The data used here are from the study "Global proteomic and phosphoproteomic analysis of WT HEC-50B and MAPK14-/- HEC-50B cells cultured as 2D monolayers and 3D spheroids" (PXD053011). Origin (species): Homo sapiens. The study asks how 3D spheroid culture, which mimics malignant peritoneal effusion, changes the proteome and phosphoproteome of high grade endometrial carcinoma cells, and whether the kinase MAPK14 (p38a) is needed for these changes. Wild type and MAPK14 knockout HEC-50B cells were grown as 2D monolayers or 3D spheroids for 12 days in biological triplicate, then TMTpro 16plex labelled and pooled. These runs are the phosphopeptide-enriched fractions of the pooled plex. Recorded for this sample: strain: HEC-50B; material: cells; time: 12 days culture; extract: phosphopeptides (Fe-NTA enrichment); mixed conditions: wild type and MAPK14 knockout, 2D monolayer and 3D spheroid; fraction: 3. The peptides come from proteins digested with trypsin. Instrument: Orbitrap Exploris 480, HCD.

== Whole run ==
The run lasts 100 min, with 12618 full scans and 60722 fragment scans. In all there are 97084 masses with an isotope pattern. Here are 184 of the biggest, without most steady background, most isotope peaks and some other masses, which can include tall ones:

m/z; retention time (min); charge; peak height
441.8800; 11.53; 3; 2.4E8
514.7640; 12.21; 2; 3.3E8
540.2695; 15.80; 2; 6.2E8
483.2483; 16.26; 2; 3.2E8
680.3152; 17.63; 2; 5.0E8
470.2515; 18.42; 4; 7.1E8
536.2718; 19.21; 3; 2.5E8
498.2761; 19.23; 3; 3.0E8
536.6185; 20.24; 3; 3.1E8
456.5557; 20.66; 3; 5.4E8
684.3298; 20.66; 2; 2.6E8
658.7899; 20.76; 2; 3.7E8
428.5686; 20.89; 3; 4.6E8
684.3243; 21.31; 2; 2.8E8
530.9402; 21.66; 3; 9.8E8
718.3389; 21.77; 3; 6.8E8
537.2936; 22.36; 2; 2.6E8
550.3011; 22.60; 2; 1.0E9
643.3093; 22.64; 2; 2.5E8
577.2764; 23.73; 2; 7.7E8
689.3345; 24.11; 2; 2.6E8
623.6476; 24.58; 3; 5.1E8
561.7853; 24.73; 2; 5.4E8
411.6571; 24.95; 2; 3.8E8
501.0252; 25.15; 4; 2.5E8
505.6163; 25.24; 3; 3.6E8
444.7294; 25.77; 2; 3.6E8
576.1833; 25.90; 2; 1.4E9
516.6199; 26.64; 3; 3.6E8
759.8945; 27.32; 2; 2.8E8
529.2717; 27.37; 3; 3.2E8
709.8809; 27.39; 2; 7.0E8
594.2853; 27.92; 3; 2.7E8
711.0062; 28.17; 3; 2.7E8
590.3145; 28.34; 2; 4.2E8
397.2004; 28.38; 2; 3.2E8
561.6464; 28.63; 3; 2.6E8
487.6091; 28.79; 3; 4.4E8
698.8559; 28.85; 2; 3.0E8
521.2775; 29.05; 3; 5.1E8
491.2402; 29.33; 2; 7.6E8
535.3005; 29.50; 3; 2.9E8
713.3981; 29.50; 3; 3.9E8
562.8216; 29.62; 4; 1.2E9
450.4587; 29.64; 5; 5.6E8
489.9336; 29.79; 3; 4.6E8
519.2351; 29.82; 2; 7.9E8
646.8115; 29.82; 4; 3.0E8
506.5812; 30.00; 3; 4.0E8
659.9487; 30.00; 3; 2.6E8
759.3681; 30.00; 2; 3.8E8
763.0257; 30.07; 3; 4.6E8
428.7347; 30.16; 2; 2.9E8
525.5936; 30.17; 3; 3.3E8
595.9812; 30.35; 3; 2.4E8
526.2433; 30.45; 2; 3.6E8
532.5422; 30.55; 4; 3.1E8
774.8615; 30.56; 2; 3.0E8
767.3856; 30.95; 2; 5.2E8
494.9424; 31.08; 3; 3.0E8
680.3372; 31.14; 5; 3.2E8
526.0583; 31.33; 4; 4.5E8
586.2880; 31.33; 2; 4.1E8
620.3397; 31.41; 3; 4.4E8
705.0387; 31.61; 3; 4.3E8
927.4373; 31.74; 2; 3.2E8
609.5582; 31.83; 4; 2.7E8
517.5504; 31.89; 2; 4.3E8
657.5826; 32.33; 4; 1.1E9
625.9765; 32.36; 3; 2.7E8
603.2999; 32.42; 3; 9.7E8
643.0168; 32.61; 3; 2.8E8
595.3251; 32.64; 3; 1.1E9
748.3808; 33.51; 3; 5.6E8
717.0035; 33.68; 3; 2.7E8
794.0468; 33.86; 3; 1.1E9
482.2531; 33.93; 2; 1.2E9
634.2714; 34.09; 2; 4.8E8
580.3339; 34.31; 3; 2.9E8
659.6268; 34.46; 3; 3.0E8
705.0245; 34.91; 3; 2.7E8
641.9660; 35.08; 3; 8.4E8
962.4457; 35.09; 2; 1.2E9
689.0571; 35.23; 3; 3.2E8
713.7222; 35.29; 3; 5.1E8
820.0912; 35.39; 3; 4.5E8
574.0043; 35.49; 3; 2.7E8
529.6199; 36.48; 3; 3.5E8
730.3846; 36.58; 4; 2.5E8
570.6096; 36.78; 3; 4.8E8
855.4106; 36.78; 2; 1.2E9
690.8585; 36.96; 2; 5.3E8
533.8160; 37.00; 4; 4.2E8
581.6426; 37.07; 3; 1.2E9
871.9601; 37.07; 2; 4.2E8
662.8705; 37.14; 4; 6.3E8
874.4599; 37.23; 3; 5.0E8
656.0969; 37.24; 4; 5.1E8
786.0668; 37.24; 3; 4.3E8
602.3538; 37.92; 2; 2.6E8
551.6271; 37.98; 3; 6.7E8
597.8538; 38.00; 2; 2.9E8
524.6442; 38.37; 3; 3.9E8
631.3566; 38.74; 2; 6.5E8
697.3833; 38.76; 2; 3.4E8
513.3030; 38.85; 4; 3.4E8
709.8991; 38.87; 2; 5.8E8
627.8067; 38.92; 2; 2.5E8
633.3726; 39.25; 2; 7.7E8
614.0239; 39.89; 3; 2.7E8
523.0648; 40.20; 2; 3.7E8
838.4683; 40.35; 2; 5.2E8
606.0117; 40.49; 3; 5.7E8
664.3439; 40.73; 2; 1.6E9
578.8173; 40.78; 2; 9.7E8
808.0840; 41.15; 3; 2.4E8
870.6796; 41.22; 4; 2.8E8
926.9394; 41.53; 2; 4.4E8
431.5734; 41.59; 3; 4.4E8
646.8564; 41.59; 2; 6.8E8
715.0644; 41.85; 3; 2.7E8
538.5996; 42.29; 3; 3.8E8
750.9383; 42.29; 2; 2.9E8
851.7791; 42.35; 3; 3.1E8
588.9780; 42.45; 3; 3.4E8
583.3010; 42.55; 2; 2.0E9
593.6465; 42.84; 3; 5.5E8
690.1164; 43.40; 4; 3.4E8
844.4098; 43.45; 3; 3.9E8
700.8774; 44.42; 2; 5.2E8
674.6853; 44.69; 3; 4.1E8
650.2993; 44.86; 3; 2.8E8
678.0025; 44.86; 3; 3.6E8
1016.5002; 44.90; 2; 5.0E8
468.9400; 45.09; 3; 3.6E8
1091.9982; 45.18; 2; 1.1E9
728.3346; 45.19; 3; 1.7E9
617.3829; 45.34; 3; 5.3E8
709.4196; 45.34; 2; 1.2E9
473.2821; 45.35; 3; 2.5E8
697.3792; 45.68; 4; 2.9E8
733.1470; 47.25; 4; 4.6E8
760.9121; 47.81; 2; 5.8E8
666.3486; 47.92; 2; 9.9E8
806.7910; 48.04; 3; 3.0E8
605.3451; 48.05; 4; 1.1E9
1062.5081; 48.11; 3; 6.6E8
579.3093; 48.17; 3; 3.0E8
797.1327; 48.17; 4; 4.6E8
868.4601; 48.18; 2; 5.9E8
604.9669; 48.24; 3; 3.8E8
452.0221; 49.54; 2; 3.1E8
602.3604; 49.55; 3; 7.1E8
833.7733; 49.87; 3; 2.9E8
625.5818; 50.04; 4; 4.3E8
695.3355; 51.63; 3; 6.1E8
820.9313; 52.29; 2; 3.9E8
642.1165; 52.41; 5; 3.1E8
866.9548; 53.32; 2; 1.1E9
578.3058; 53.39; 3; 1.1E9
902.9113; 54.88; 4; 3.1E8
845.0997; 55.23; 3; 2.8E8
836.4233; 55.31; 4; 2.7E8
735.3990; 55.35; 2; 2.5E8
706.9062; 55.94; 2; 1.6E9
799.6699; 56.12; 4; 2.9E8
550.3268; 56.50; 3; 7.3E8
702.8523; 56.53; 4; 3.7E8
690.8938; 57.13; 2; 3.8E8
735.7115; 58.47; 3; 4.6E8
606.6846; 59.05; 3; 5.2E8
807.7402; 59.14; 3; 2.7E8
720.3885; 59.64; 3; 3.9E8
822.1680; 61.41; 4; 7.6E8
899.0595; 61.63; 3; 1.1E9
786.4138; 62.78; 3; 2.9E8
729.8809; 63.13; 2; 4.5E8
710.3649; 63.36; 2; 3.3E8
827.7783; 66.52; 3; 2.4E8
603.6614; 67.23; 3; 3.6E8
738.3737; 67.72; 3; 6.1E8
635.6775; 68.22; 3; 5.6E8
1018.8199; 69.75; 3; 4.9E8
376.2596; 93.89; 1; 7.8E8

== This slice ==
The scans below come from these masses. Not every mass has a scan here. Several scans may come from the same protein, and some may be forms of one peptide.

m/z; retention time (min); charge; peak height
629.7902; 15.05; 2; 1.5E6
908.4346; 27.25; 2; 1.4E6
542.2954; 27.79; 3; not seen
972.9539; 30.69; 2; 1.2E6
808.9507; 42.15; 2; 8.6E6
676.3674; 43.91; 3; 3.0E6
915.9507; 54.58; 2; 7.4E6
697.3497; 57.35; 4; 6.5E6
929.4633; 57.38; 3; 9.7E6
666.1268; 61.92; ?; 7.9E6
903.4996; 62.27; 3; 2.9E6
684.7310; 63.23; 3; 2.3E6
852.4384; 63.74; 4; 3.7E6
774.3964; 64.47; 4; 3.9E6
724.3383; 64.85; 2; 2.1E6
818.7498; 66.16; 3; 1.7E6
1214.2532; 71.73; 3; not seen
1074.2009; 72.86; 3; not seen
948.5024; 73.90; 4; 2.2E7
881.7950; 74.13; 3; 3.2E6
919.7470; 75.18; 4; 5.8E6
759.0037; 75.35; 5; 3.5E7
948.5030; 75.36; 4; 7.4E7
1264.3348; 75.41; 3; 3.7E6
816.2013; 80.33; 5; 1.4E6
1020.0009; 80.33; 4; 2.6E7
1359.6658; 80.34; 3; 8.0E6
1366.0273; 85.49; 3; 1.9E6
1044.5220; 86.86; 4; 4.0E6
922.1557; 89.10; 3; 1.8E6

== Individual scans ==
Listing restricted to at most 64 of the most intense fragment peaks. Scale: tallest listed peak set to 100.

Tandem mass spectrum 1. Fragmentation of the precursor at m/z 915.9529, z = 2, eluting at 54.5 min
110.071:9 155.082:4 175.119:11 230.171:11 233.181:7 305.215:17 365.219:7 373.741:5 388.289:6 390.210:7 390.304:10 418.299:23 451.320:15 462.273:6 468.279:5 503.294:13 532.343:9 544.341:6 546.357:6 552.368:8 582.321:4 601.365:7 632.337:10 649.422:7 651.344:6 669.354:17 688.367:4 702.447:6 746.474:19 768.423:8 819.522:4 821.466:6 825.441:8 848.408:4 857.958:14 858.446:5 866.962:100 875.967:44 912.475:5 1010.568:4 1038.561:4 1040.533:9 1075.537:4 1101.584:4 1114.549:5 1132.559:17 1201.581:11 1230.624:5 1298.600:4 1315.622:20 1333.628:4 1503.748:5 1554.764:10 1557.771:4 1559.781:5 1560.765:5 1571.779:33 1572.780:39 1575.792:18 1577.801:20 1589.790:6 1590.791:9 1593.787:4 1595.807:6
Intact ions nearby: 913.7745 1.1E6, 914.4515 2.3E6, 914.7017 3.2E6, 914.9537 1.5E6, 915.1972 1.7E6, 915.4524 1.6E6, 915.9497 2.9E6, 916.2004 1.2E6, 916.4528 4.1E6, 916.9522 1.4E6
Ions assigned:
175.12	y(1)
390.21	y(4)
503.29	y(5)
632.34	y(6)
848.41	y(8)
1075.54	y(11)
1132.56	y(12)
418.30	b(1)
532.34	b(2)
1114.55	y(12)-H2O
1201.58	y(13)-H3PO4
1315.62	y(14)-H3PO4
601.37	b(3)-H3PO4
1101.58	b(9)-H3PO4
1230.62	b(10)-H3PO4
390.30	a(1)
866.96	parent-H3PO4^2
305.22	tag ion
Top candidate: [+304.2071]-LNS[+79.9663]GGGLSEELGSAR
Match confidence: 99%
From: Histone-lysine N-methyltransferase EHMT2 (EHMT2, Q96KQ7)

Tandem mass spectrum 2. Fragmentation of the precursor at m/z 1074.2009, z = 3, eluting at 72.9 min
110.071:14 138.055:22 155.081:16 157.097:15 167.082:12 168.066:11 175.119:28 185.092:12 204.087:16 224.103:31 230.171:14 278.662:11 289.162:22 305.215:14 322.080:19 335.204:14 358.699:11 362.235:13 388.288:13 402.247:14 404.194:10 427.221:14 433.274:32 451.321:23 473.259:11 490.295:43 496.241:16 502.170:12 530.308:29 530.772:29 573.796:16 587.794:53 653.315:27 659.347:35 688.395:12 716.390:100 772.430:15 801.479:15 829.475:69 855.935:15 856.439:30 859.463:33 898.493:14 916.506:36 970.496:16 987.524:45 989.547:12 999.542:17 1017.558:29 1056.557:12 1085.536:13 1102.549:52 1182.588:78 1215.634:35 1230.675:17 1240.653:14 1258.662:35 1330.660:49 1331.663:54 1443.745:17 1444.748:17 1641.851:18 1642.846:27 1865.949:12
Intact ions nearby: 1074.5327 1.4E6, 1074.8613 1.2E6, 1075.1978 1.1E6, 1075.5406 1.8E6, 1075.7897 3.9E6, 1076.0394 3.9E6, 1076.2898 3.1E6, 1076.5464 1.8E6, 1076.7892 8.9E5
Ions assigned:
175.12	y(1)
289.16	y(2)
402.25	y(3)
530.31	y(4)
659.35	y(5)
772.43	y(6)
859.46	y(7)
987.52	y(8)
1102.55	y(9)
1215.63	y(10)
1330.66	y(11)
1443.75	y(12)
1641.85	y(14)
362.24	b(1)
433.27	b(2)
490.30	b(3)
716.39	b(5)
829.48	b(6)
916.51	b(7)
1017.56	b(8)
1258.66	b(11)
970.50	y(8)-NH3
855.94	y(15)-H3PO4^2
898.49	b(7)-H2O
999.54	b(8)-H2O
1056.56	b(9)-H2O
1240.65	b(11)-H2O
688.40	a(5)
801.48	a(6)
155.08	int(GP)
157.10	int(PS-CO)
167.08	int(PS-H2O)
185.09	int(PS)
322.08	int(PGS[+79.9663])
427.22	int(PELS)
305.22	tag ion
856.44	y(15)-H3PO4^2 iso1
1331.66	y(11) iso1
1444.75	y(12) iso1
1642.85	y(14) iso1
Top candidate: [+304.2071]-GAGPELSTGPSPGS[+79.9663]PTLDIDQSIEQLNR
Match confidence: 95%
From: Tensin-3 (TNS3, Q68CZ2)

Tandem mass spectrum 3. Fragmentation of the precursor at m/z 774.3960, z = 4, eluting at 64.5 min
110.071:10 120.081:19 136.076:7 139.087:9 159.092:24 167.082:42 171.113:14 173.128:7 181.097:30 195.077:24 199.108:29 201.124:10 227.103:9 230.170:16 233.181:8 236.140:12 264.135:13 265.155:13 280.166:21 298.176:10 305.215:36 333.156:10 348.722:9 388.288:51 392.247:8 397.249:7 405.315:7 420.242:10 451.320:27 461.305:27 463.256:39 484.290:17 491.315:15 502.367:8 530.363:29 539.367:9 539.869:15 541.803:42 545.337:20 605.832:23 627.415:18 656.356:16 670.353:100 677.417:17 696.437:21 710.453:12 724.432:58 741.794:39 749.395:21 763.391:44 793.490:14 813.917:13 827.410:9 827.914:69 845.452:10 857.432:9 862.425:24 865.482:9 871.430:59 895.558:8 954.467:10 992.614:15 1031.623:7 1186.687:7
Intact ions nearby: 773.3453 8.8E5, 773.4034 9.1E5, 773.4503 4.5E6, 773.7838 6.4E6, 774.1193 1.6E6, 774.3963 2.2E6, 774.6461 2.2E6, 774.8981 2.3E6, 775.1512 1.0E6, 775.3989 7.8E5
Ions assigned:
265.16	y(2)
463.26	y(4)
895.56	y(5)
992.61	y(6)
545.34	y(7)^2
420.24	b(1)
484.29	b(3)^2
541.80	b(4)^2
605.83	b(5)^2
670.35	b(6)^2
763.39	b(7)^2
827.91	b(8)^2
871.43	b(9)^2
862.43	b(9)-H2O^2
954.47	b(11)-H3PO4^2
392.25	a(1)
171.11	int(PT-CO)
173.13	int(TV-CO)
181.10	int(PT-H2O)
199.11	int(PT)
201.12	int(TV)
280.17	int(PTV-H2O)
298.18	int(PTV)
502.37	int(PK[+304.2071]-CO)
530.36	int(PK[+304.2071])
627.42	int(PPK[+304.2071])
120.08	imm(F)
159.09	imm(W)
305.22	tag ion
Top candidate: [+304.2071]-DK[+304.2071]DDQEWESPS[+79.9663]PPK[+304.2071]PTVF
Match confidence: 60%
Other possibilities: [+304.2071]-DK[+304.2071]DDQEWES[+79.9663]PSPPK[+304.2071]PTVF, 35%
The doubt is over which residue is modified.
From: Death-associated protein 1 (DAP, P51397)

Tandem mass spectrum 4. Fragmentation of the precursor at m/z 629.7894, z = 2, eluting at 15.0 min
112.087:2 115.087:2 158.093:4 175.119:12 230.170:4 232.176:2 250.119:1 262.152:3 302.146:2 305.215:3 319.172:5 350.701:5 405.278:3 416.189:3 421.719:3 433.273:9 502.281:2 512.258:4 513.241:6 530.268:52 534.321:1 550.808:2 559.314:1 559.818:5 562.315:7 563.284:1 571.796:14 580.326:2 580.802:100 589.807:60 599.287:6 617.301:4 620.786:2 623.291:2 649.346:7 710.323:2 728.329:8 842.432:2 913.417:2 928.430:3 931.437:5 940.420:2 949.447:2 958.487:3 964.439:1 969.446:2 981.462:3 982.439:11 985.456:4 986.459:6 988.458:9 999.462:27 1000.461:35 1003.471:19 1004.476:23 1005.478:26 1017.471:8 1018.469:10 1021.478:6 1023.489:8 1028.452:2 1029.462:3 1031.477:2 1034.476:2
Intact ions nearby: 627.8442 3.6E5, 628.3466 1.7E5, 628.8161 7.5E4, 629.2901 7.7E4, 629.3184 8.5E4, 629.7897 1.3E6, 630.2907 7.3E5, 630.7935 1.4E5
Ions assigned:
175.12	y(1)
262.15	y(2)
319.17	y(3)
530.27	y(5)
433.27	b(1)
562.32	b(2)
158.09	y(1)-NH3
302.15	y(3)-NH3
416.19	y(4)-NH3
512.26	y(5)-H2O
513.24	y(5)-NH3
599.29	y(6)-H3PO4
728.33	y(7)-H3PO4
842.43	b(5)-H3PO4
405.28	a(1)
534.32	a(2)
580.80	parent-H3PO4^2
620.79	parent-H2O^2
112.09	imm(R-NH3)
305.22	tag ion
Top candidate: [+304.2071]-QES[+79.9663]PNGSR
Match confidence: 99%
From: Kinesin-like protein KIF23 (KIF23, Q02241)

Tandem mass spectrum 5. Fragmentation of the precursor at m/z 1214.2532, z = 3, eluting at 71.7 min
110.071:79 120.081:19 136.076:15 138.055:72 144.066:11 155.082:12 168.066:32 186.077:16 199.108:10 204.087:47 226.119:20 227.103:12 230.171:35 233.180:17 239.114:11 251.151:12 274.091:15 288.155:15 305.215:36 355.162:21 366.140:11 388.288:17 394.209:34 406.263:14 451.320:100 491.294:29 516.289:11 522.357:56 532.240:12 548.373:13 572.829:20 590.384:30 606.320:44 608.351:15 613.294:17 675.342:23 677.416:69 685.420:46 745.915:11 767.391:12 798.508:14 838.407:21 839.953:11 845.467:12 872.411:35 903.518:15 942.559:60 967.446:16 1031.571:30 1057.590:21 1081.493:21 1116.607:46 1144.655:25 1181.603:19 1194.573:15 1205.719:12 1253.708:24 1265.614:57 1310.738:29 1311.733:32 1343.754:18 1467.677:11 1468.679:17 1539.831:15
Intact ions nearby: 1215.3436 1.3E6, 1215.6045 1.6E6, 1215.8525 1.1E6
Ions assigned:
451.32	y(1)
522.36	y(2)
685.42	y(3)
798.51	y(4)
942.56	y(6)
1057.59	y(7)
1253.71	y(9)
1310.74	y(10)
1539.83	y(12)
491.29	b(1)
606.32	b(2)
675.34	b(3)-H3PO4
838.41	b(4)-H3PO4
967.45	b(5)-H3PO4
1081.49	b(6)-H3PO4
1194.57	b(7)-H3PO4
1467.68	b(10)-H3PO4
110.07	imm(H)
136.08	imm(Y)
305.22	tag ion
1311.73	y(10) iso1
1468.68	b(10)-H3PO4 iso1
Top candidate: [+304.2071]-WDS[+79.9663]YENLSADGEVLHTQGPVDGSLYAK[+304.2071] selected as M+1
Match confidence: 98%
From: Tensin-3 (TNS3, Q68CZ2)

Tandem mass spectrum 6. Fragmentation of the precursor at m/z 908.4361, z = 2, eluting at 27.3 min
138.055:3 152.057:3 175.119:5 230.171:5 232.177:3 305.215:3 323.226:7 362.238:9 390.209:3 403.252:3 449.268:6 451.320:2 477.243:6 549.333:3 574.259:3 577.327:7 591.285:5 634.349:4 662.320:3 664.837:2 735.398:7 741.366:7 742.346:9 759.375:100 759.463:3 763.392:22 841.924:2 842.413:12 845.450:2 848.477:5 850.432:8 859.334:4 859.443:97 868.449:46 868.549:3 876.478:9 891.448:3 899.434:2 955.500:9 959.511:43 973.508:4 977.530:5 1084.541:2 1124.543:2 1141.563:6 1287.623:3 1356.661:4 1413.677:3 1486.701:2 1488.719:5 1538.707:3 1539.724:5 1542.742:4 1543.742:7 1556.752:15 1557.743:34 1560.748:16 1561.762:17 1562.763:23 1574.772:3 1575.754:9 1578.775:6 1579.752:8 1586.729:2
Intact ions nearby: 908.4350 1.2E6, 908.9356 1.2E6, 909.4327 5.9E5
Ions assigned:
175.12	y(1)
390.21	y(3)
477.24	y(4)
591.29	y(5)
662.32	y(6)
759.38	y(7)
362.24	b(1)
449.27	b(2)
577.33	b(3)
634.35	b(4)
763.39	b(5)
876.48	b(6)
574.26	y(5)-NH3
741.37	y(7)-H2O
742.35	y(7)-NH3
842.41	y(8)-H3PO4
955.50	y(9)-H3PO4
1084.54	y(10)-H3PO4
1141.56	y(11)-H3PO4
1356.66	y(13)-H3PO4
959.51	b(7)-H3PO4
549.33	a(3)
735.40	a(5)
848.48	a(6)
859.44	parent-H3PO4^2
899.43	parent-H2O^2
305.22	tag ion
Top candidate: [+304.2071]-GSQGELT[+79.9663]PANSQSR
Match confidence: 99%
From: COP9 signalosome complex subunit 1 (GPS1, Q13098)

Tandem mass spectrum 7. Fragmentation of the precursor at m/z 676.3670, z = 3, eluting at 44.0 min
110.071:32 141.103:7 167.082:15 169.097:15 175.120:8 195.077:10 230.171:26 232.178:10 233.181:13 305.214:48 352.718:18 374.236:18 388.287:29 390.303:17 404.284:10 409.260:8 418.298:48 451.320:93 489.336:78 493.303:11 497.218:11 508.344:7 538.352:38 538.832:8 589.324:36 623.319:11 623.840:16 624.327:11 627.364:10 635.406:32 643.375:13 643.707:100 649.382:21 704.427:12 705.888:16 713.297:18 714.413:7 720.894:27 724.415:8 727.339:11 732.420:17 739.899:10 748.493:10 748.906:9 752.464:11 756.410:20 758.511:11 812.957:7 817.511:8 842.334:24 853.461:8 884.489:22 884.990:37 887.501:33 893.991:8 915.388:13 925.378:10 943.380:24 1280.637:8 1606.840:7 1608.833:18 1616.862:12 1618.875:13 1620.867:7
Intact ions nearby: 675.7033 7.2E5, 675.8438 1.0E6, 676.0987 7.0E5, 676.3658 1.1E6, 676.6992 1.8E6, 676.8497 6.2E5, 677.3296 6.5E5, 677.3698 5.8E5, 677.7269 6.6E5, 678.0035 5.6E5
Ions assigned:
451.32	y(1)
724.42	y(4)
853.46	y(5)
589.32	y(8)^2
418.30	b(1)
489.34	b(2)
649.38	y(3)-H2O
623.84	y(9)-H3PO4^2
720.89	y(11)-H3PO4^2
756.41	y(12)-H3PO4^2
752.46	b(5)-H3PO4
538.83	b(8)-H3PO4^2
739.90	b(12)-H3PO4^2
390.30	a(1)
643.71	parent-H3PO4^3
305.21	tag ion
Top candidate: [+304.2071]-LAPPS[+79.9663]PAREGTDK[+304.2071]
Match confidence: 99%
From: Liprin-alpha-3 (PPFIA3, O75145)

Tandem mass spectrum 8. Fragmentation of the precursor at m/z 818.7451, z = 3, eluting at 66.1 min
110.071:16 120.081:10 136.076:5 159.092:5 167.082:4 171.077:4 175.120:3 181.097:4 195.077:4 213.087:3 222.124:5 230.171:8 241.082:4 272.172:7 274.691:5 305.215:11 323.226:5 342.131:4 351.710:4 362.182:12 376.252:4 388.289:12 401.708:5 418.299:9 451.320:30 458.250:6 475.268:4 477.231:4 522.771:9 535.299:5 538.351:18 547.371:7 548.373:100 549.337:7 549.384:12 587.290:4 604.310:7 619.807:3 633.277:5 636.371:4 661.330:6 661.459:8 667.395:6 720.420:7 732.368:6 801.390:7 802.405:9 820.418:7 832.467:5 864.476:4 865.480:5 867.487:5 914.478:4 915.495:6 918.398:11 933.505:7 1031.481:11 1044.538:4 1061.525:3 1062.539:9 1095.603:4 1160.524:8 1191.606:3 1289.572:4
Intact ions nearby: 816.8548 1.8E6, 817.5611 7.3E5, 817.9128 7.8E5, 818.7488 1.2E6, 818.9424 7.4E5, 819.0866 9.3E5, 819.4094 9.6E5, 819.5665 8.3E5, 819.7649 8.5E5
Ions assigned:
451.32	y(1)
548.37	y(2)
274.69	y(2)^2
661.46	y(3)
418.30	b(1)
549.34	b(2)
636.37	b(3)
918.40	b(5)
1031.48	b(6)
1160.52	b(7)
1289.57	b(8)
820.42	b(5)-H3PO4
933.51	b(6)-H3PO4
1062.54	b(7)-H3PO4
305.22	tag ion
Top candidate: [+304.2071]-LMSS[+79.9663]DLEETAGSTSIPK[+304.2071]
Match confidence: 85%
From: Nucleolar protein 56 (NOP56, O00567)

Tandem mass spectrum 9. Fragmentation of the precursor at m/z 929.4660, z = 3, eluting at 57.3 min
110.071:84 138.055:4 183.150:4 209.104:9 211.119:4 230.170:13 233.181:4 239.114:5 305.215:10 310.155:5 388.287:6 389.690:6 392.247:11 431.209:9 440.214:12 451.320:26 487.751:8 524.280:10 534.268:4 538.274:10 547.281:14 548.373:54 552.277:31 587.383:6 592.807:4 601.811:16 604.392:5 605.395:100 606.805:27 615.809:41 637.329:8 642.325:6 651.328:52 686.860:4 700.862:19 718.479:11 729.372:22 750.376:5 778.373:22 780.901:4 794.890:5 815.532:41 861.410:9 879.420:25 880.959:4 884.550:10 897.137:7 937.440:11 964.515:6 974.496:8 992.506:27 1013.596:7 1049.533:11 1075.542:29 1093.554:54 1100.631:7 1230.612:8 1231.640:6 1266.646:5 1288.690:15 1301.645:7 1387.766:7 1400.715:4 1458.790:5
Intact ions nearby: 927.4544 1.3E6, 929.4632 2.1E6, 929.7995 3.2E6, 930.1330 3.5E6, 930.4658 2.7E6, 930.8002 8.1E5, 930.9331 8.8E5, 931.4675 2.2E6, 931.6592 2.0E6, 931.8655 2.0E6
Ions assigned:
451.32	y(1)
548.37	y(2)
605.40	y(3)
718.48	y(4)
815.53	y(5)
392.25	b(1)
552.28	b(2)
778.37	b(4)
879.42	b(5)
992.51	b(6)
1093.55	b(7)
1230.61	b(8)
615.81	b(8)^2
1301.65	b(9)
651.33	b(9)^2
1400.72	b(10)
700.86	b(10)^2
729.37	b(11)^2
794.89	b(12)^2
587.38	y(3)-H2O
884.55	y(6)-H3PO4
964.52	y(6)-H2O
1013.60	y(7)-H3PO4
547.28	y(7)-H2O^2
1100.63	y(8)-H3PO4
1288.69	y(10)-H3PO4
1387.77	y(11)-H3PO4
1458.79	y(12)-H3PO4
534.27	b(2)-H2O
861.41	b(5)-H2O
974.50	b(6)-H2O
1075.54	b(7)-H2O
606.81	b(8)-H2O^2
642.33	b(9)-H2O^2
937.44	b(15)-H3PO4^2
524.28	a(2)
750.38	a(4)
209.10	int(HA)
211.12	int(TH-CO)
239.11	int(TH)
110.07	imm(H)
305.22	tag ion
Top candidate: [+304.2071]-SC[+57.0215]PETLTHAVGMSES[+79.9663]PIGPK[+304.2071]
Match confidence: 95%
From: Tensin-3 (TNS3, Q68CZ2)

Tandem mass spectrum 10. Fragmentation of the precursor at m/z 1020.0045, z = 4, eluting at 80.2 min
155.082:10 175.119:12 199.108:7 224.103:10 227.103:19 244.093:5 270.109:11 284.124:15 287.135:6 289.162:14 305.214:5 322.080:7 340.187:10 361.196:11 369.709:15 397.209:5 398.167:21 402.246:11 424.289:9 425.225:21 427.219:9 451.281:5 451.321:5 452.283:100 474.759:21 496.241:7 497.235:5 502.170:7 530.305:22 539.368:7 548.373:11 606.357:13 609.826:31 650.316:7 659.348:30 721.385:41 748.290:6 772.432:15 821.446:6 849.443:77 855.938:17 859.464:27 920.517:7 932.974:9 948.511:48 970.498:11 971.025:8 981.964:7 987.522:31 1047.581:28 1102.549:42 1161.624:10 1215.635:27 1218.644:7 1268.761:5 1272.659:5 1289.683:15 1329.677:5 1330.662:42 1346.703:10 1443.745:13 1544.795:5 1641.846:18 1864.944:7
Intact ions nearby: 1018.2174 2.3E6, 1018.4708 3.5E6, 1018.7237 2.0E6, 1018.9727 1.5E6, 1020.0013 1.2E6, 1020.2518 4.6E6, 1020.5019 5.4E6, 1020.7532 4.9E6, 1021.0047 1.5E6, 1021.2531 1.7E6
Compared with scan 2, the neutral mass is about 856.41 Da heavier. Shared peaks include that scan's y(5), y(6), y(7), y(8), y(9), y(10), y(11) and y(14). Moved by the same mass: scan 2's b(1) to 1218.64 (b(9) here), b(2) to 1289.68 (b(10) here), b(3) to 1346.70 (b(11) here).
Ions assigned:
175.12	y(1)
289.16	y(2)
402.25	y(3)
530.31	y(4)
659.35	y(5)
772.43	y(6)
859.46	y(7)
987.52	y(8)
1102.55	y(9)
1215.64	y(10)
1330.66	y(11)
1544.80	y(13)
1641.85	y(14)
981.96	y(17)^2
452.28	b(1)
606.36	b(3)
721.39	b(4)
849.44	b(5)
948.51	b(6)
1047.58	b(7)
1161.62	b(8)
1218.64	b(9)
1289.68	b(10)
1346.70	b(11)
1443.75	b(12)
970.50	y(8)-NH3
855.94	y(15)-H3PO4^2
1864.94	y(17)-H3PO4
932.97	y(17)-H3PO4^2
1272.66	b(10)-NH3
1329.68	b(11)-NH3
424.29	a(1)
821.45	a(5)
920.52	a(6)
155.08	int(PG)
199.11	int(PT)
227.10	int(PE)
244.09	int(DQ)
270.11	int(PGD)
284.12	int(GPE)
322.08	int(PGS[+79.9663])
340.19	int(PEL)
397.21	int(GPEL)
398.17	int(PGDQ)
427.22	int(PELS)
497.24	int(PGDQV)
305.21	tag ion
Top candidate: [+304.2071]-FPGDQVVNGAGPELSTGPSPGS[+79.9663]PTLDIDQSIEQLNR
Match confidence: 98%
From: Tensin-3 (TNS3, Q68CZ2)

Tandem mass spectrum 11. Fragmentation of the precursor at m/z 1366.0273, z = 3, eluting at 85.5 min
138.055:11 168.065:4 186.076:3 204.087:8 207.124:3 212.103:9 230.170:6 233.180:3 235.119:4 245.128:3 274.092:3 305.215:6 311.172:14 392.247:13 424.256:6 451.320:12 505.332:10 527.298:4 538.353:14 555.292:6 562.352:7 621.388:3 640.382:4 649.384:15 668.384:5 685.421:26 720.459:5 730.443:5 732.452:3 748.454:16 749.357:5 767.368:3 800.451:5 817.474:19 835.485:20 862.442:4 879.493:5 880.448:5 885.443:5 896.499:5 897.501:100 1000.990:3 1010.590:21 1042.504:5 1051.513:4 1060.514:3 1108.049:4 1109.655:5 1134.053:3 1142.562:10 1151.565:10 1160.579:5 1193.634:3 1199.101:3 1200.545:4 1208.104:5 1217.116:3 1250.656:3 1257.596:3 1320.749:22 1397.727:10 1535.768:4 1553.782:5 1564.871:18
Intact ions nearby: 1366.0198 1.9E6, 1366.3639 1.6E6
Ions assigned:
451.32	y(1)
538.35	y(2)
685.42	y(3)
800.45	y(4)
897.50	y(5)
1010.59	y(6)
1109.66	y(7)
1320.75	y(9)
1564.87	y(11)
392.25	b(1)
505.33	b(2)
562.35	b(3)
649.38	b(4)
748.45	b(5)
835.49	b(6)
1193.63	b(10)
1250.66	b(11)
1397.73	b(12)
879.49	y(5)-H2O
730.44	b(5)-H2O
817.47	b(6)-H2O
1553.78	b(14)-H3PO4
1060.51	b(20)-H3PO4^2
1160.58	b(22)-H3PO4^2
1217.12	b(23)-H3PO4^2
621.39	a(4)
720.46	a(5)
207.12	int(PH-CO)
212.10	int(PN)
235.12	int(PH)
245.13	int(PF)
311.17	int(PNV)
424.26	int(PNVL)
555.29	int(PFPNV)
305.22	tag ion
Top candidate: [+304.2071]-SLGSVSPSSSGFSS[+79.9663]PHSGSTISIPFPNVLPDFSK[+304.2071] selected as M+1
Match confidence: 65%
Other possibilities: [+304.2071]-SLGSVSPSSSGFS[+79.9663]SPHSGSTISIPFPNVLPDFSK[+304.2071] selected as M+1, 15%; [+304.2071]-SLGSVSPSSSGFSSPHS[+79.9663]GSTISIPFPNVLPDFSK[+304.2071] selected as M+1, 5%; [+304.2071]-SLGSVSPSSSGFSSPHSGS[+79.9663]TISIPFPNVLPDFSK[+304.2071] selected as M+1, 5%
The doubt is over which residue is modified.
From: Tensin-3 (TNS3, Q68CZ2)

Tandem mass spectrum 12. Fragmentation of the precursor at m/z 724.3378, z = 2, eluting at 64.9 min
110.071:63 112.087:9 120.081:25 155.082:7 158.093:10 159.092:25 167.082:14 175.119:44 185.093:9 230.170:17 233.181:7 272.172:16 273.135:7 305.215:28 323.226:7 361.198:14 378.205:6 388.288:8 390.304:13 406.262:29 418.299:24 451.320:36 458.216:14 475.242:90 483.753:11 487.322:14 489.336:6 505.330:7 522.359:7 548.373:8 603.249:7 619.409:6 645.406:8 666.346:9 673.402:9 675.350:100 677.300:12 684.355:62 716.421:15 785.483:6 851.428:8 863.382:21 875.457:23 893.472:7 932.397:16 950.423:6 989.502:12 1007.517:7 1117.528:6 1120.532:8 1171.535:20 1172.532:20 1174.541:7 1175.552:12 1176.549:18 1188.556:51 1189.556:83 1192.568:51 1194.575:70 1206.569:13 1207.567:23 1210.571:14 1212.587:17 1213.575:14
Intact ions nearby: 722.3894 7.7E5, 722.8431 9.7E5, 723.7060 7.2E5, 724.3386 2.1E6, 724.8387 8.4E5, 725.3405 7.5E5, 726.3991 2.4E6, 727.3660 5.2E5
Ions assigned:
175.12	y(1)
361.20	y(2)
475.24	y(3)
677.30	y(5)
863.38	y(6)
418.30	b(1)
158.09	y(1)-NH3
458.22	y(3)-NH3
932.40	y(7)-H3PO4
487.32	b(2)-H3PO4
673.40	b(3)-H3PO4
875.46	b(5)-H3PO4
989.50	b(6)-H3PO4
390.30	a(1)
675.35	parent-H3PO4^2
112.09	imm(R-NH3)
159.09	imm(W)
305.22	tag ion
Top candidate: [+304.2071]-LS[+79.9663]WSDNWR
Match confidence: 98%
From: 5'(3')-deoxyribonucleotidase, cytosolic type (NT5C, Q8TCD5)

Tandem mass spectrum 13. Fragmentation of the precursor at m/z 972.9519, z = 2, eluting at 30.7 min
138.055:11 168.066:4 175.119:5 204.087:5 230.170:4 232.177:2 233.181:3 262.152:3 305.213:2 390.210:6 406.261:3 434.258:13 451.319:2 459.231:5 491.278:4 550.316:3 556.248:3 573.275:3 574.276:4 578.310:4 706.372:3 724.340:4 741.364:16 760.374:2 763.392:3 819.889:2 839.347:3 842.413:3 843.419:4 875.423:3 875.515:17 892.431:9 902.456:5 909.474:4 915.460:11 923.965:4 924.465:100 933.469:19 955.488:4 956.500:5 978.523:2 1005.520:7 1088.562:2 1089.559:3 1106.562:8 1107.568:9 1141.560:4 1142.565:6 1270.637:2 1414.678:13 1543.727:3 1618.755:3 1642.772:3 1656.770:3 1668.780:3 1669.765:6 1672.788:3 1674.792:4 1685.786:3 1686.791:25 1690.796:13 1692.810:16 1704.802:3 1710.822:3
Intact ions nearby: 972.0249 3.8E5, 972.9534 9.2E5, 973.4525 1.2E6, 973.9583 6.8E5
Relative to scan 6, the neutral mass is about 129.03 Da heavier. The peaks in common include scan 6's y(1) and y(3). Moved by the same mass: scan 6's b(1) to 491.28 (b(2) here), b(2) to 578.31 (b(3) here), b(3) to 706.37 (b(4) here), b(4) to 763.39 (b(5) here), b(5) to 892.43 (b(6) here).
Ions assigned:
175.12	y(1)
262.15	y(2)
390.21	y(3)
839.35	y(7)
434.26	b(1)
491.28	b(2)
578.31	b(3)
706.37	b(4)
763.39	b(5)
892.43	b(6)
1005.52	b(7)
1106.56	b(8)
459.23	y(4)-H3PO4
573.28	y(5)-H3PO4
741.36	y(7)-H3PO4
842.41	y(8)-H3PO4
955.49	y(9)-H3PO4
1141.56	y(11)-H3PO4
1088.56	b(8)-H2O
406.26	a(1)
550.32	a(3)
923.97	parent-H3PO4^2
305.21	tag ion
1089.56	b(8)-H2O iso1
1107.57	b(8) iso1
Top candidate: [+304.2071]-EGSQGELTPANS[+79.9663]QSR
Match confidence: 99%
From: COP9 signalosome complex subunit 1 (GPS1, Q13098)

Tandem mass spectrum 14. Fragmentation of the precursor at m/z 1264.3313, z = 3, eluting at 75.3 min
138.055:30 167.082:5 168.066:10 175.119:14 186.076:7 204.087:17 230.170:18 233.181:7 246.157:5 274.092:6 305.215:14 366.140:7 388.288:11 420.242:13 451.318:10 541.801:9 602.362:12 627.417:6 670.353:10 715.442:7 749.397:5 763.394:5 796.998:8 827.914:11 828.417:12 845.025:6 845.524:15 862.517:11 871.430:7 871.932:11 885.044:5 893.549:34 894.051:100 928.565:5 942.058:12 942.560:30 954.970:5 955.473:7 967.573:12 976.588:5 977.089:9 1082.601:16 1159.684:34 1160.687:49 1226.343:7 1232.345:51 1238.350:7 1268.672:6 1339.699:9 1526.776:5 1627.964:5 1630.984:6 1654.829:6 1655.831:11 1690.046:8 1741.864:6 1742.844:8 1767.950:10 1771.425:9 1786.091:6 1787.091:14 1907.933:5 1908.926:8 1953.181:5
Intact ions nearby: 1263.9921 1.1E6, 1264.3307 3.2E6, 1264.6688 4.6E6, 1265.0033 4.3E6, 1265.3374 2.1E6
Ions assigned:
175.12	y(1)
246.16	y(2)
602.36	y(6)
715.44	y(7)
862.52	y(8)
1159.68	y(11)
845.03	y(13)^2
1786.09	y(14)
893.55	y(14)^2
420.24	b(1)
967.57	b(3)
1082.60	b(4)
541.80	b(4)^2
1339.70	b(6)
670.35	b(6)^2
763.39	b(7)^2
1654.83	b(8)
827.91	b(8)^2
1741.86	b(9)
871.43	b(9)^2
885.04	y(14)-NH3^2
976.59	y(16)-H3PO4^2
1907.93	b(11)-H3PO4
627.42	int(PPK[+304.2071])
305.22	tag ion
828.42	b(8)^2 iso1
871.93	b(9)^2 iso1
977.09	y(16)-H3PO4^2 iso1
1160.69	y(11) iso1
1655.83	b(8) iso1
1787.09	y(14) iso1
1908.93	b(11)-H3PO4 iso1
Top candidate: [+304.2071]-DK[+304.2071]DDQEWESPS[+79.9663]PPK[+304.2071]PTVFISGVIAR
Match confidence: 99%
From: Death-associated protein 1 (DAP, P51397)

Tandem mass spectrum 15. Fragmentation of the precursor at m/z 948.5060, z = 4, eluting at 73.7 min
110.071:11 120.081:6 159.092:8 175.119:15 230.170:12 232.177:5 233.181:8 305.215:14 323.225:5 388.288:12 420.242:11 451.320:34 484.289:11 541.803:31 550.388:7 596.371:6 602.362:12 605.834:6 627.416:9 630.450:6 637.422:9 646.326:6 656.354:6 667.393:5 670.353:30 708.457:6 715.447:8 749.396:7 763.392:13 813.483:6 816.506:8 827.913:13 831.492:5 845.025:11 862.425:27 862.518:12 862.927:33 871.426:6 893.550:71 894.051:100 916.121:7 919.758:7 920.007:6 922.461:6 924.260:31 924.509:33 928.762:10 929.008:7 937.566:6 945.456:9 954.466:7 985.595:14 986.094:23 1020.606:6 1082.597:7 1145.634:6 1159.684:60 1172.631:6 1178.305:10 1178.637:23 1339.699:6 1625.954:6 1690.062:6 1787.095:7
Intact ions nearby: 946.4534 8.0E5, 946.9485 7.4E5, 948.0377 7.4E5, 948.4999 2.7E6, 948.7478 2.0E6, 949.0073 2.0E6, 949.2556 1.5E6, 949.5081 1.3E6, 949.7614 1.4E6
Same neutral mass as scan 14, at another charge, but 2 min earlier. A modification may sit on another residue here, which would move the fragments between the two sites. Shared peaks include that scan's b(8)^2, y(1), y(6), y(7), y(8), y(11), y(13)^2 and y(14)^2.
Ions assigned:
175.12	y(1)
602.36	y(6)
715.45	y(7)
862.52	y(8)
1159.68	y(11)
845.03	y(13)^2
893.55	y(14)^2
985.60	y(16)^2
420.24	b(1)
484.29	b(3)^2
1082.60	b(4)
541.80	b(4)^2
605.83	b(5)^2
1339.70	b(6)
670.35	b(6)^2
763.39	b(7)^2
827.91	b(8)^2
862.43	b(9)-H3PO4^2
954.47	b(11)-H3PO4^2
627.42	int(PPK[+304.2071])
120.08	imm(F)
159.09	imm(W)
305.22	tag ion
862.93	b(9)-H3PO4^2 iso1
894.05	y(14)^2 iso1
986.09	y(16)^2 iso1
Top candidate: [+304.2071]-DK[+304.2071]DDQEWES[+79.9663]PSPPK[+304.2071]PTVFISGVIAR
Match confidence: 95%
From: Death-associated protein 1 (DAP, P51397)

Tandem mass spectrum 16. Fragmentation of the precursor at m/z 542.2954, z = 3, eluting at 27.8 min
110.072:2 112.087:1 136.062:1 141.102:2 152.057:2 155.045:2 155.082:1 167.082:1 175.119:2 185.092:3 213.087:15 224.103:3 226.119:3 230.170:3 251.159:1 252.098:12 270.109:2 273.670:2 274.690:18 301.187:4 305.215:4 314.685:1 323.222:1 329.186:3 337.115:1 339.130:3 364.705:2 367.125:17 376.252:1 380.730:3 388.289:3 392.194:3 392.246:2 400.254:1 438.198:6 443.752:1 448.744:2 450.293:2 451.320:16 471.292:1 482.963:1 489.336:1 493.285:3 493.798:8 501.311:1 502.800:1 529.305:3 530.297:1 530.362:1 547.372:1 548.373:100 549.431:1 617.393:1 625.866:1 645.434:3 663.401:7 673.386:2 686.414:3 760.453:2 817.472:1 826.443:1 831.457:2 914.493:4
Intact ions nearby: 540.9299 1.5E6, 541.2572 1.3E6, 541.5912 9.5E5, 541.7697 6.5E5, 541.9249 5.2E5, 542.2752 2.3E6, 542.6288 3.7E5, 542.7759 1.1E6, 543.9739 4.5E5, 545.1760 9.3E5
Ions assigned:
451.32	y(1)
548.37	y(2)
274.69	y(2)^2
826.44	y(4)
392.25	b(1)
529.31	b(2)
329.19	b(3)^2
364.71	b(4)^2
530.36	y(2)-H2O
400.25	y(5)-H3PO4^2
501.31	a(2)
110.07	imm(H)
305.22	tag ion
Top candidate: [+304.2071]-SHQAAT[+79.9663]PPK[+304.2071]
Match confidence: 99%
From: G-protein coupled receptor family C group 5 member C (GPRC5C, Q9NQ84)

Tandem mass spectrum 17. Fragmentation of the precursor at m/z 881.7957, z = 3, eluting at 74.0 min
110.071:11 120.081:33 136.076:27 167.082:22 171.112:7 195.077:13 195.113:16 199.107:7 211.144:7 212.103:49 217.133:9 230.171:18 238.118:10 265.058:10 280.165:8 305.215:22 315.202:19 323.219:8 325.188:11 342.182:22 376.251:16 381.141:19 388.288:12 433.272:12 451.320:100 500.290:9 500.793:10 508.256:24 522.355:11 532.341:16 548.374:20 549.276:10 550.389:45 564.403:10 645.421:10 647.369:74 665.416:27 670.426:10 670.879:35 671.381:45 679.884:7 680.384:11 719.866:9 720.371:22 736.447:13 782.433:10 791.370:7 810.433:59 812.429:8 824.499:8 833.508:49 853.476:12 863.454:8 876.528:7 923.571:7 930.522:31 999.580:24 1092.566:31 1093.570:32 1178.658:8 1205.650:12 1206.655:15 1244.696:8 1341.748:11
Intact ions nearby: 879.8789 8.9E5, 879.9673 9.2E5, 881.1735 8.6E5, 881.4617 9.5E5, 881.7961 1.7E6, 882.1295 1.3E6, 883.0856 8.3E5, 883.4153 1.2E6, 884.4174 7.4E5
Ions assigned:
451.32	y(1)
550.39	y(2)
665.42	y(3)
736.45	y(4)
833.51	y(5)
549.28	y(7)^2
719.87	y(10)^2
376.25	b(1)
433.27	b(2)
532.34	b(3)
647.37	b(4)
810.43	b(5)
1092.57	b(8)
1205.65	b(9)
999.58	y(7)-H3PO4
500.29	y(7)-H3PO4^2
670.88	y(10)-H3PO4^2
863.45	b(6)-H2O
782.43	a(5)
195.11	int(PP)
211.14	int(LP)
212.10	int(PN)
265.06	int(PS[+79.9663])
325.19	int(PNL)
342.18	int(PPF)
120.08	imm(F)
136.08	imm(Y)
305.22	tag ion
500.79	y(7)-H3PO4^2 iso1
671.38	y(10)-H3PO4^2 iso1
1093.57	b(8) iso1
1206.66	b(9) iso1
Top candidate: [+304.2071]-AGVDYAPNLPPFPS[+79.9663]PADVK[+304.2071]
Match confidence: 99%
From: Tensin-3 (TNS3, Q68CZ2)

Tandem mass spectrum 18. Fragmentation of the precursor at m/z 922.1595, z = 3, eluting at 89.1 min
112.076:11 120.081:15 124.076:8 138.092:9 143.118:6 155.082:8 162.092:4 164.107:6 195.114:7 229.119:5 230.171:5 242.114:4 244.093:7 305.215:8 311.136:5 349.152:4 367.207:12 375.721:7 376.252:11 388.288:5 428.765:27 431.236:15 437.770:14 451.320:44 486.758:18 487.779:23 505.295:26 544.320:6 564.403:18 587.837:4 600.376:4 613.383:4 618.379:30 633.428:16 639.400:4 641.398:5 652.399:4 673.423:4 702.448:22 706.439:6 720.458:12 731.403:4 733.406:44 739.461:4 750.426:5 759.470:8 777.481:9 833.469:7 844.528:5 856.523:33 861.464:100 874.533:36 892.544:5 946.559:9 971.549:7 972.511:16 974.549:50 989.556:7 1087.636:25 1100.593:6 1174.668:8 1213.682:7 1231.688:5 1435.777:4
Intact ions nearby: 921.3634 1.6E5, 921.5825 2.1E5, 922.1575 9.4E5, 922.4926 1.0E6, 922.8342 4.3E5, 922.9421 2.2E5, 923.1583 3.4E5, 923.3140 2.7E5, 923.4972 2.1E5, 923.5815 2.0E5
Ions assigned:
451.32	y(1)
564.40	y(2)
731.40	y(3)
972.51	y(6)
486.76	y(6)^2
376.25	b(1)
505.30	b(2)
618.38	b(3)
733.41	b(4)
861.46	b(5)
974.55	b(6)
1087.64	b(7)
1174.67	b(8)
1231.69	b(9)
1435.78	b(11)
633.43	y(3)-H3PO4
720.46	y(4)-H3PO4
777.48	y(5)-H3PO4
874.53	y(6)-H3PO4
437.77	y(6)-H3PO4^2
989.56	y(7)-H3PO4
1213.68	b(9)-H2O
833.47	a(5)
946.56	a(6)
155.08	int(PG)
229.12	int(LD)
242.11	int(PGS)
244.09	int(DQ)
349.15	int(SGFG)
120.08	imm(F)
305.22	tag ion
Top candidate: [+304.2071]-AELDQLLSGFGLEDPGSS[+79.9663]LK[+304.2071]
Match confidence: 90%
From: Tensin-3 (TNS3, Q68CZ2)

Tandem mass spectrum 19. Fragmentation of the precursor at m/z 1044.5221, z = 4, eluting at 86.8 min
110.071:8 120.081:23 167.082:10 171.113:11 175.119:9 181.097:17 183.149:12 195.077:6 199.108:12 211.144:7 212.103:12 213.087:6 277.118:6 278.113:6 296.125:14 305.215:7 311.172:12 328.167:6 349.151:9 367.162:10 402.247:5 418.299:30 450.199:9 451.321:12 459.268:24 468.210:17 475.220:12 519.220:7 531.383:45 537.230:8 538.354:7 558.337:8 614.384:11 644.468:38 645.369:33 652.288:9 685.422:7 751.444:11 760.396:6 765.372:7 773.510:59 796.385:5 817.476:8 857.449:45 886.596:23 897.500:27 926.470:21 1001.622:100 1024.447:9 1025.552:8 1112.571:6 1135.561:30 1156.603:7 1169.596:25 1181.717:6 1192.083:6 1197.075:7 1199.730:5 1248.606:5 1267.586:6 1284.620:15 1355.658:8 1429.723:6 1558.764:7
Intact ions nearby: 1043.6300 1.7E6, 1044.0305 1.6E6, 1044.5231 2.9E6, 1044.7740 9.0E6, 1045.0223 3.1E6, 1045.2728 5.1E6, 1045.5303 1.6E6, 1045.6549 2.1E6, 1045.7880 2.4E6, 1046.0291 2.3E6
Ions assigned:
175.12	y(1)
402.25	y(4)
459.27	y(5)
558.34	y(6)
645.37	y(7)
760.40	y(8)
857.45	y(9)
1024.45	y(10)
418.30	b(1)
531.38	b(2)
644.47	b(3)
773.51	b(4)
886.60	b(5)
1001.62	b(6)
1199.73	b(8)
926.47	y(10)-H3PO4
1112.57	y(12)-H3PO4
1169.60	y(13)-H3PO4
1181.72	b(8)-H2O
171.11	int(LG)
181.10	int(PT-H2O)
183.15	int(PI-CO)
199.11	int(PT)
211.14	int(PI)
213.09	int(DP)
277.12	int(FE)
475.22	int(PTFE)
652.29	int(PTHMNA)
110.07	imm(H)
120.08	imm(F)
305.22	tag ion
Top candidate: [+304.2071]-LILELDPTFEPIPTHMNALGSQANGSVS[+79.9663]PDSVGGGLR selected as M+1
Match confidence: 90%
From: Tensin-3 (TNS3, Q68CZ2)

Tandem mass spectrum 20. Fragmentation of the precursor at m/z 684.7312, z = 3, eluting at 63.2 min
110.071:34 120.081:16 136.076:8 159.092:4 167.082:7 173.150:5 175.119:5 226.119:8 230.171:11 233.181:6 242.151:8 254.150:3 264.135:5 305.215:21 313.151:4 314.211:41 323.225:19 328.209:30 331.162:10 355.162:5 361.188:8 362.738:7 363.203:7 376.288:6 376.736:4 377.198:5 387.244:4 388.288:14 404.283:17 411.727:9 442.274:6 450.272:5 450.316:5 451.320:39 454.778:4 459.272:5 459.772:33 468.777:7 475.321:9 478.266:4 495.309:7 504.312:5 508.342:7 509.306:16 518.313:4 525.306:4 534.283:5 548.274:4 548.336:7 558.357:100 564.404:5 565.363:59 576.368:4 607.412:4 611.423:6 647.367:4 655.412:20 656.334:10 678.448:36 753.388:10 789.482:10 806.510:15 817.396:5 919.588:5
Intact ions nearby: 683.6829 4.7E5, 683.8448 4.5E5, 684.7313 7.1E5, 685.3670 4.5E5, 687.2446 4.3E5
Ions assigned:
451.32	y(1)
565.36	y(2)
678.45	y(3)
806.51	y(4)
919.59	y(5)
404.28	b(1)
475.32	b(2)
656.33	b(3)
753.39	b(4)
548.34	y(2)-NH3
789.48	y(4)-NH3
558.36	b(3)-H3PO4
655.41	b(4)-H3PO4
376.29	a(1)
242.15	int(LQ)
478.27	int(PPPSV)
525.31	int(PSVLQ)
305.22	tag ion
Top candidate: [+304.2071]-VAT[+79.9663]PPPSVLQLNK[+304.2071]
Match confidence: 99%
From: Tensin-3 (TNS3, Q68CZ2)

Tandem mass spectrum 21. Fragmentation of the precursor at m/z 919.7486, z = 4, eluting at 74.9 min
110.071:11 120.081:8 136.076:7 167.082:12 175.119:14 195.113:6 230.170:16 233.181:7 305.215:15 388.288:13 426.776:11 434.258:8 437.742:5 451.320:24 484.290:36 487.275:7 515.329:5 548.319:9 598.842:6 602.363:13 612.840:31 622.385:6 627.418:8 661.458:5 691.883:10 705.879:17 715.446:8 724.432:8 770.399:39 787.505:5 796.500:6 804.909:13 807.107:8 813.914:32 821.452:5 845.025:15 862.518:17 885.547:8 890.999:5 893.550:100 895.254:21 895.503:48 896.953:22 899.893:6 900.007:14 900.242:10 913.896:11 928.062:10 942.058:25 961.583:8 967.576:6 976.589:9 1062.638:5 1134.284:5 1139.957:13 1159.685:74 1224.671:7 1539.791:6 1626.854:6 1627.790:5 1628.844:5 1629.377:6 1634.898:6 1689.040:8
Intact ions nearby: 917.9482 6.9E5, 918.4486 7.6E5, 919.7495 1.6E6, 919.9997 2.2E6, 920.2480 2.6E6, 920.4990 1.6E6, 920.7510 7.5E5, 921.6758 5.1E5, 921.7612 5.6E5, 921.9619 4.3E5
Compared with scan 14, the neutral mass is about 115.01 Da lighter. Recurring here: scan 14's y(1), y(6), y(7), y(8), y(11), y(13)^2 and y(14)^2. Moved by the same mass, divided by the ion's charge: that scan's b(4) to 967.58 (b(3) here), b(4)^2 to 484.29 (b(3)^2 here), b(6) to 1224.67 (b(5) here), b(6)^2 to 612.84 (b(5)^2 here), b(7)^2 to 705.88 (b(6)^2 here).
Ions assigned:
175.12	y(1)
515.33	y(5)
602.36	y(6)
715.45	y(7)
862.52	y(8)
961.58	y(9)
1062.64	y(10)
1159.69	y(11)
796.50	y(12)^2
1689.04	y(13)
845.03	y(13)^2
893.55	y(14)^2
426.78	b(2)^2
967.58	b(3)
484.29	b(3)^2
548.32	b(4)^2
1224.67	b(5)
612.84	b(5)^2
705.88	b(6)^2
1539.79	b(7)
770.40	b(7)^2
813.91	b(8)^2
928.06	y(15)-H3PO4^2
976.59	y(16)-H3PO4^2
804.91	b(8)-H2O^2
896.95	b(10)-H3PO4^2
895.25	parent-H3PO4^4
195.11	int(PP)
627.42	int(PPK[+304.2071])
120.08	imm(F)
305.22	tag ion
895.50	parent-H3PO4^4 iso1
Top candidate: [+304.2071]-K[+304.2071]DDQEWESPS[+79.9663]PPK[+304.2071]PTVFISGVIAR
Match confidence: 99%
From: Death-associated protein 1 (DAP, P51397)

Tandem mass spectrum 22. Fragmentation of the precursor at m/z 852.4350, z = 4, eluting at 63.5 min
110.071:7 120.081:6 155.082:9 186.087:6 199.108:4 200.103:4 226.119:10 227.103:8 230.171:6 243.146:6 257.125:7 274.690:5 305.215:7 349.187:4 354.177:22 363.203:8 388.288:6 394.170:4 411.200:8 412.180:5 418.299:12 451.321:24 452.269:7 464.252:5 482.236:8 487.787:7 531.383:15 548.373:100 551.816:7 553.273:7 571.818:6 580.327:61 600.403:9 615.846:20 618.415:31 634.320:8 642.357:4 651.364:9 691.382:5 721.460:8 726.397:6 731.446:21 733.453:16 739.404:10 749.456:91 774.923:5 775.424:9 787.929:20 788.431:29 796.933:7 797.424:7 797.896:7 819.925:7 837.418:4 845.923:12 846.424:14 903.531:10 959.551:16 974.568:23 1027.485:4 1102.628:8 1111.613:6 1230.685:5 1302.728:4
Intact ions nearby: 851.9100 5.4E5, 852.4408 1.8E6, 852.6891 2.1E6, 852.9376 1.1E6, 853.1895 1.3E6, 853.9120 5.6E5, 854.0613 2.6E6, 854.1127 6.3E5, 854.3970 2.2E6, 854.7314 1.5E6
Ions assigned:
451.32	y(1)
548.37	y(2)
274.69	y(2)^2
733.45	y(4)
959.55	y(6)
845.92	y(13)^2
418.30	b(1)
531.38	b(2)
618.42	b(3)
749.46	b(4)
903.53	b(6)
974.57	b(7)
1102.63	b(8)
1230.69	b(10)
796.93	y(13)-H3PO4^2
837.42	y(13)-NH3^2
600.40	b(3)-H2O
731.45	b(4)-H2O
721.46	a(4)
155.08	int(PG)
186.09	int(QG)
199.11	int(EP-CO)
200.10	int(AQ)
226.12	int(QP)
227.10	int(EP)
257.13	int(GAQ)
354.18	int(PGAQ)
363.20	int(PPPA)
411.20	int(PGAQG)
412.18	int(PEGQ)
464.25	int(PPPAT)
482.24	int(PGAQGA)
305.22	tag ion
846.42	y(13)^2 iso1
Top candidate: [+304.2071]-LLSMPGAQGAAAAGSEPPPATTS[+79.9663]PEGQPK[+304.2071]
Match confidence: 75%
Other possibilities: [+304.2071]-LLSMPGAQGAAAAGSEPPPAT[+79.9663]TSPEGQPK[+304.2071], 10%; [+304.2071]-LLSMPGAQGAAAAGSEPPPATT[+79.9663]SPEGQPK[+304.2071], 10%
The doubt is over which residue is modified.
From: Histone-lysine N-methyltransferase EHMT2 (EHMT2, Q96KQ7)

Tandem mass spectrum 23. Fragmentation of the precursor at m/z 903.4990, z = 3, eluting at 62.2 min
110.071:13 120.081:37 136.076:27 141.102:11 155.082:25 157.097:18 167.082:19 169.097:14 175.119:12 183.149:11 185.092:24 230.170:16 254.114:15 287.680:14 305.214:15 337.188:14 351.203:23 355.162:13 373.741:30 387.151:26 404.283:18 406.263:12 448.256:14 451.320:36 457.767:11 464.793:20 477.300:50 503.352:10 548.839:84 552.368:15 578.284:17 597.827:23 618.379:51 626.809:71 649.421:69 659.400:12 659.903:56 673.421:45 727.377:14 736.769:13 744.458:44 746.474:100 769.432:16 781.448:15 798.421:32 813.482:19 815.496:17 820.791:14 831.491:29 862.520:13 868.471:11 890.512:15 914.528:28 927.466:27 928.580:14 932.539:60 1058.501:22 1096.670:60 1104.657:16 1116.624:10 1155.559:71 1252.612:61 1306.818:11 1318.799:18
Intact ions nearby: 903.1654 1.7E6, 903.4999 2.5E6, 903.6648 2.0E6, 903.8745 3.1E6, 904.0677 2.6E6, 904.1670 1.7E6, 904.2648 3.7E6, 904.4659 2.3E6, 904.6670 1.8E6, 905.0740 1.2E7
Ions assigned:
451.32	y(1)
552.37	y(2)
649.42	y(3)
746.47	y(4)
373.74	y(4)^2
597.83	y(8)^2
406.26	b(1)
477.30	b(2)
673.42	b(4)
744.46	b(5)
831.49	b(6)
932.54	b(7)
1116.62	b(9)
815.50	y(5)-H3PO4
928.58	y(6)-H3PO4
464.79	y(6)-H3PO4^2
1096.67	y(8)-H3PO4
548.84	y(8)-H3PO4^2
1306.82	y(10)-H3PO4
890.51	y(15)-H3PO4^2
813.48	b(6)-H2O
914.53	b(7)-H2O
141.10	int(AP-CO)
157.10	int(PS-CO)
167.08	int(PS-H2O)
169.10	int(AP)
185.09	int(PS)
305.21	tag ion
Top candidate: [+304.2071]-TAPVASTPSSTPIPALS[+79.9663]PPTK[+304.2071]
Match confidence: 99%
From: Pogo transposable element with ZNF domain (POGZ, Q7Z3K3)

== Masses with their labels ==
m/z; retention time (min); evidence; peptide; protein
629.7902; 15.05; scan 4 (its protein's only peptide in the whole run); [+304.2071]-QES[+79.9663]PNGSR; KIF23 (rests on one peptide)
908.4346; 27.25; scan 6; [+304.2071]-GSQGELT[+79.9663]PANSQSR; GPS1
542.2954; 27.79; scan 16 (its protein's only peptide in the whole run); [+304.2071]-SHQAAT[+79.9663]PPK[+304.2071]; GPRC5C (rests on one peptide)
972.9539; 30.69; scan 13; [+304.2071]-EGSQGELTPANS[+79.9663]QSR; GPS1
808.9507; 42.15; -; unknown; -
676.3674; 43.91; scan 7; [+304.2071]-LAPPS[+79.9663]PAREGTDK[+304.2071]; PPFIA3
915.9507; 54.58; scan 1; [+304.2071]-LNS[+79.9663]GGGLSEELGSAR; EHMT2
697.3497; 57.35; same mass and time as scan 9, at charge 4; [+304.2071]-SC[+57.0215]PETLTHAVGMSES[+79.9663]PIGPK[+304.2071]; TNS3
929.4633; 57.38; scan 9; [+304.2071]-SC[+57.0215]PETLTHAVGMSES[+79.9663]PIGPK[+304.2071]; TNS3
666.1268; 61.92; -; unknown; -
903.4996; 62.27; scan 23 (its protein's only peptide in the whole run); [+304.2071]-TAPVASTPSSTPIPALS[+79.9663]PPTK[+304.2071]; POGZ (rests on one peptide)
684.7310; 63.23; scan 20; [+304.2071]-VAT[+79.9663]PPPSVLQLNK[+304.2071]; TNS3
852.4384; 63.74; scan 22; [+304.2071]-LLSMPGAQGAAAAGSEPPPATTS[+79.9663]PEGQPK[+304.2071] (site uncertain); EHMT2
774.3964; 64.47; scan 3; [+304.2071]-DK[+304.2071]DDQEWESPS[+79.9663]PPK[+304.2071]PTVF (site uncertain); DAP
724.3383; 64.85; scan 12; [+304.2071]-LS[+79.9663]WSDNWR; NT5C
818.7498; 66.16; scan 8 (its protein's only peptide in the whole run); [+304.2071]-LMSS[+79.9663]DLEETAGSTSIPK[+304.2071]; NOP56 (rests on one peptide)
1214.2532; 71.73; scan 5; [+304.2071]-WDS[+79.9663]YENLSADGEVLHTQGPVDGSLYAK[+304.2071] selected as M+1; TNS3
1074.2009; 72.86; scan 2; [+304.2071]-GAGPELSTGPSPGS[+79.9663]PTLDIDQSIEQLNR; TNS3
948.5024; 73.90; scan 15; [+304.2071]-DK[+304.2071]DDQEWES[+79.9663]PSPPK[+304.2071]PTVFISGVIAR; DAP
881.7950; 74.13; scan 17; [+304.2071]-AGVDYAPNLPPFPS[+79.9663]PADVK[+304.2071]; TNS3
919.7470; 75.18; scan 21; [+304.2071]-K[+304.2071]DDQEWESPS[+79.9663]PPK[+304.2071]PTVFISGVIAR; DAP
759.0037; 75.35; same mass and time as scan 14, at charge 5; [+304.2071]-DK[+304.2071]DDQEWESPS[+79.9663]PPK[+304.2071]PTVFISGVIAR; DAP
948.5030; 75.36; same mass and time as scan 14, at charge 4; [+304.2071]-DK[+304.2071]DDQEWESPS[+79.9663]PPK[+304.2071]PTVFISGVIAR; DAP
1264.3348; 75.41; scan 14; [+304.2071]-DK[+304.2071]DDQEWESPS[+79.9663]PPK[+304.2071]PTVFISGVIAR; DAP
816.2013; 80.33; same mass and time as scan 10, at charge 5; [+304.2071]-FPGDQVVNGAGPELSTGPSPGS[+79.9663]PTLDIDQSIEQLNR; TNS3
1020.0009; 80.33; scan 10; [+304.2071]-FPGDQVVNGAGPELSTGPSPGS[+79.9663]PTLDIDQSIEQLNR; TNS3
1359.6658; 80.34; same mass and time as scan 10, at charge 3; [+304.2071]-FPGDQVVNGAGPELSTGPSPGS[+79.9663]PTLDIDQSIEQLNR; TNS3
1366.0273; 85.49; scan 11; [+304.2071]-SLGSVSPSSSGFSS[+79.9663]PHSGSTISIPFPNVLPDFSK[+304.2071] selected as M+1 (site uncertain); TNS3
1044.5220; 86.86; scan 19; [+304.2071]-LILELDPTFEPIPTHMNALGSQANGSVS[+79.9663]PDSVGGGLR selected as M+1; TNS3
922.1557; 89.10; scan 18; [+304.2071]-AELDQLLSGFGLEDPGSS[+79.9663]LK[+304.2071]; TNS3

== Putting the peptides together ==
- Scans 1 and 22: 2 peptides of Histone-lysine N-methyltransferase EHMT2 (EHMT2, Q96KQ7). These scans cover residues 151-179 and 230-244 of its 1210 residues.
- Scans 2, 5, 9, 10, 11, 17, 18, 19 and 20: 9 peptides of Tensin-3 (TNS3, Q68CZ2). These scans cover residues 330-356, 423-442, 669-741, 798-816, 887-906, 1110-1143 and 1212-1224 of its 1445 residues.
- Scans 3, 14, 15 and 21: 3 peptides of Death-associated protein 1 (DAP, P51397). These scans cover residues 41-65 of its 102 residues.
- Scans 6 and 13: 2 peptides of COP9 signalosome complex subunit 1 (GPS1, Q13098). These scans cover residues 472-486 of its 491 residues.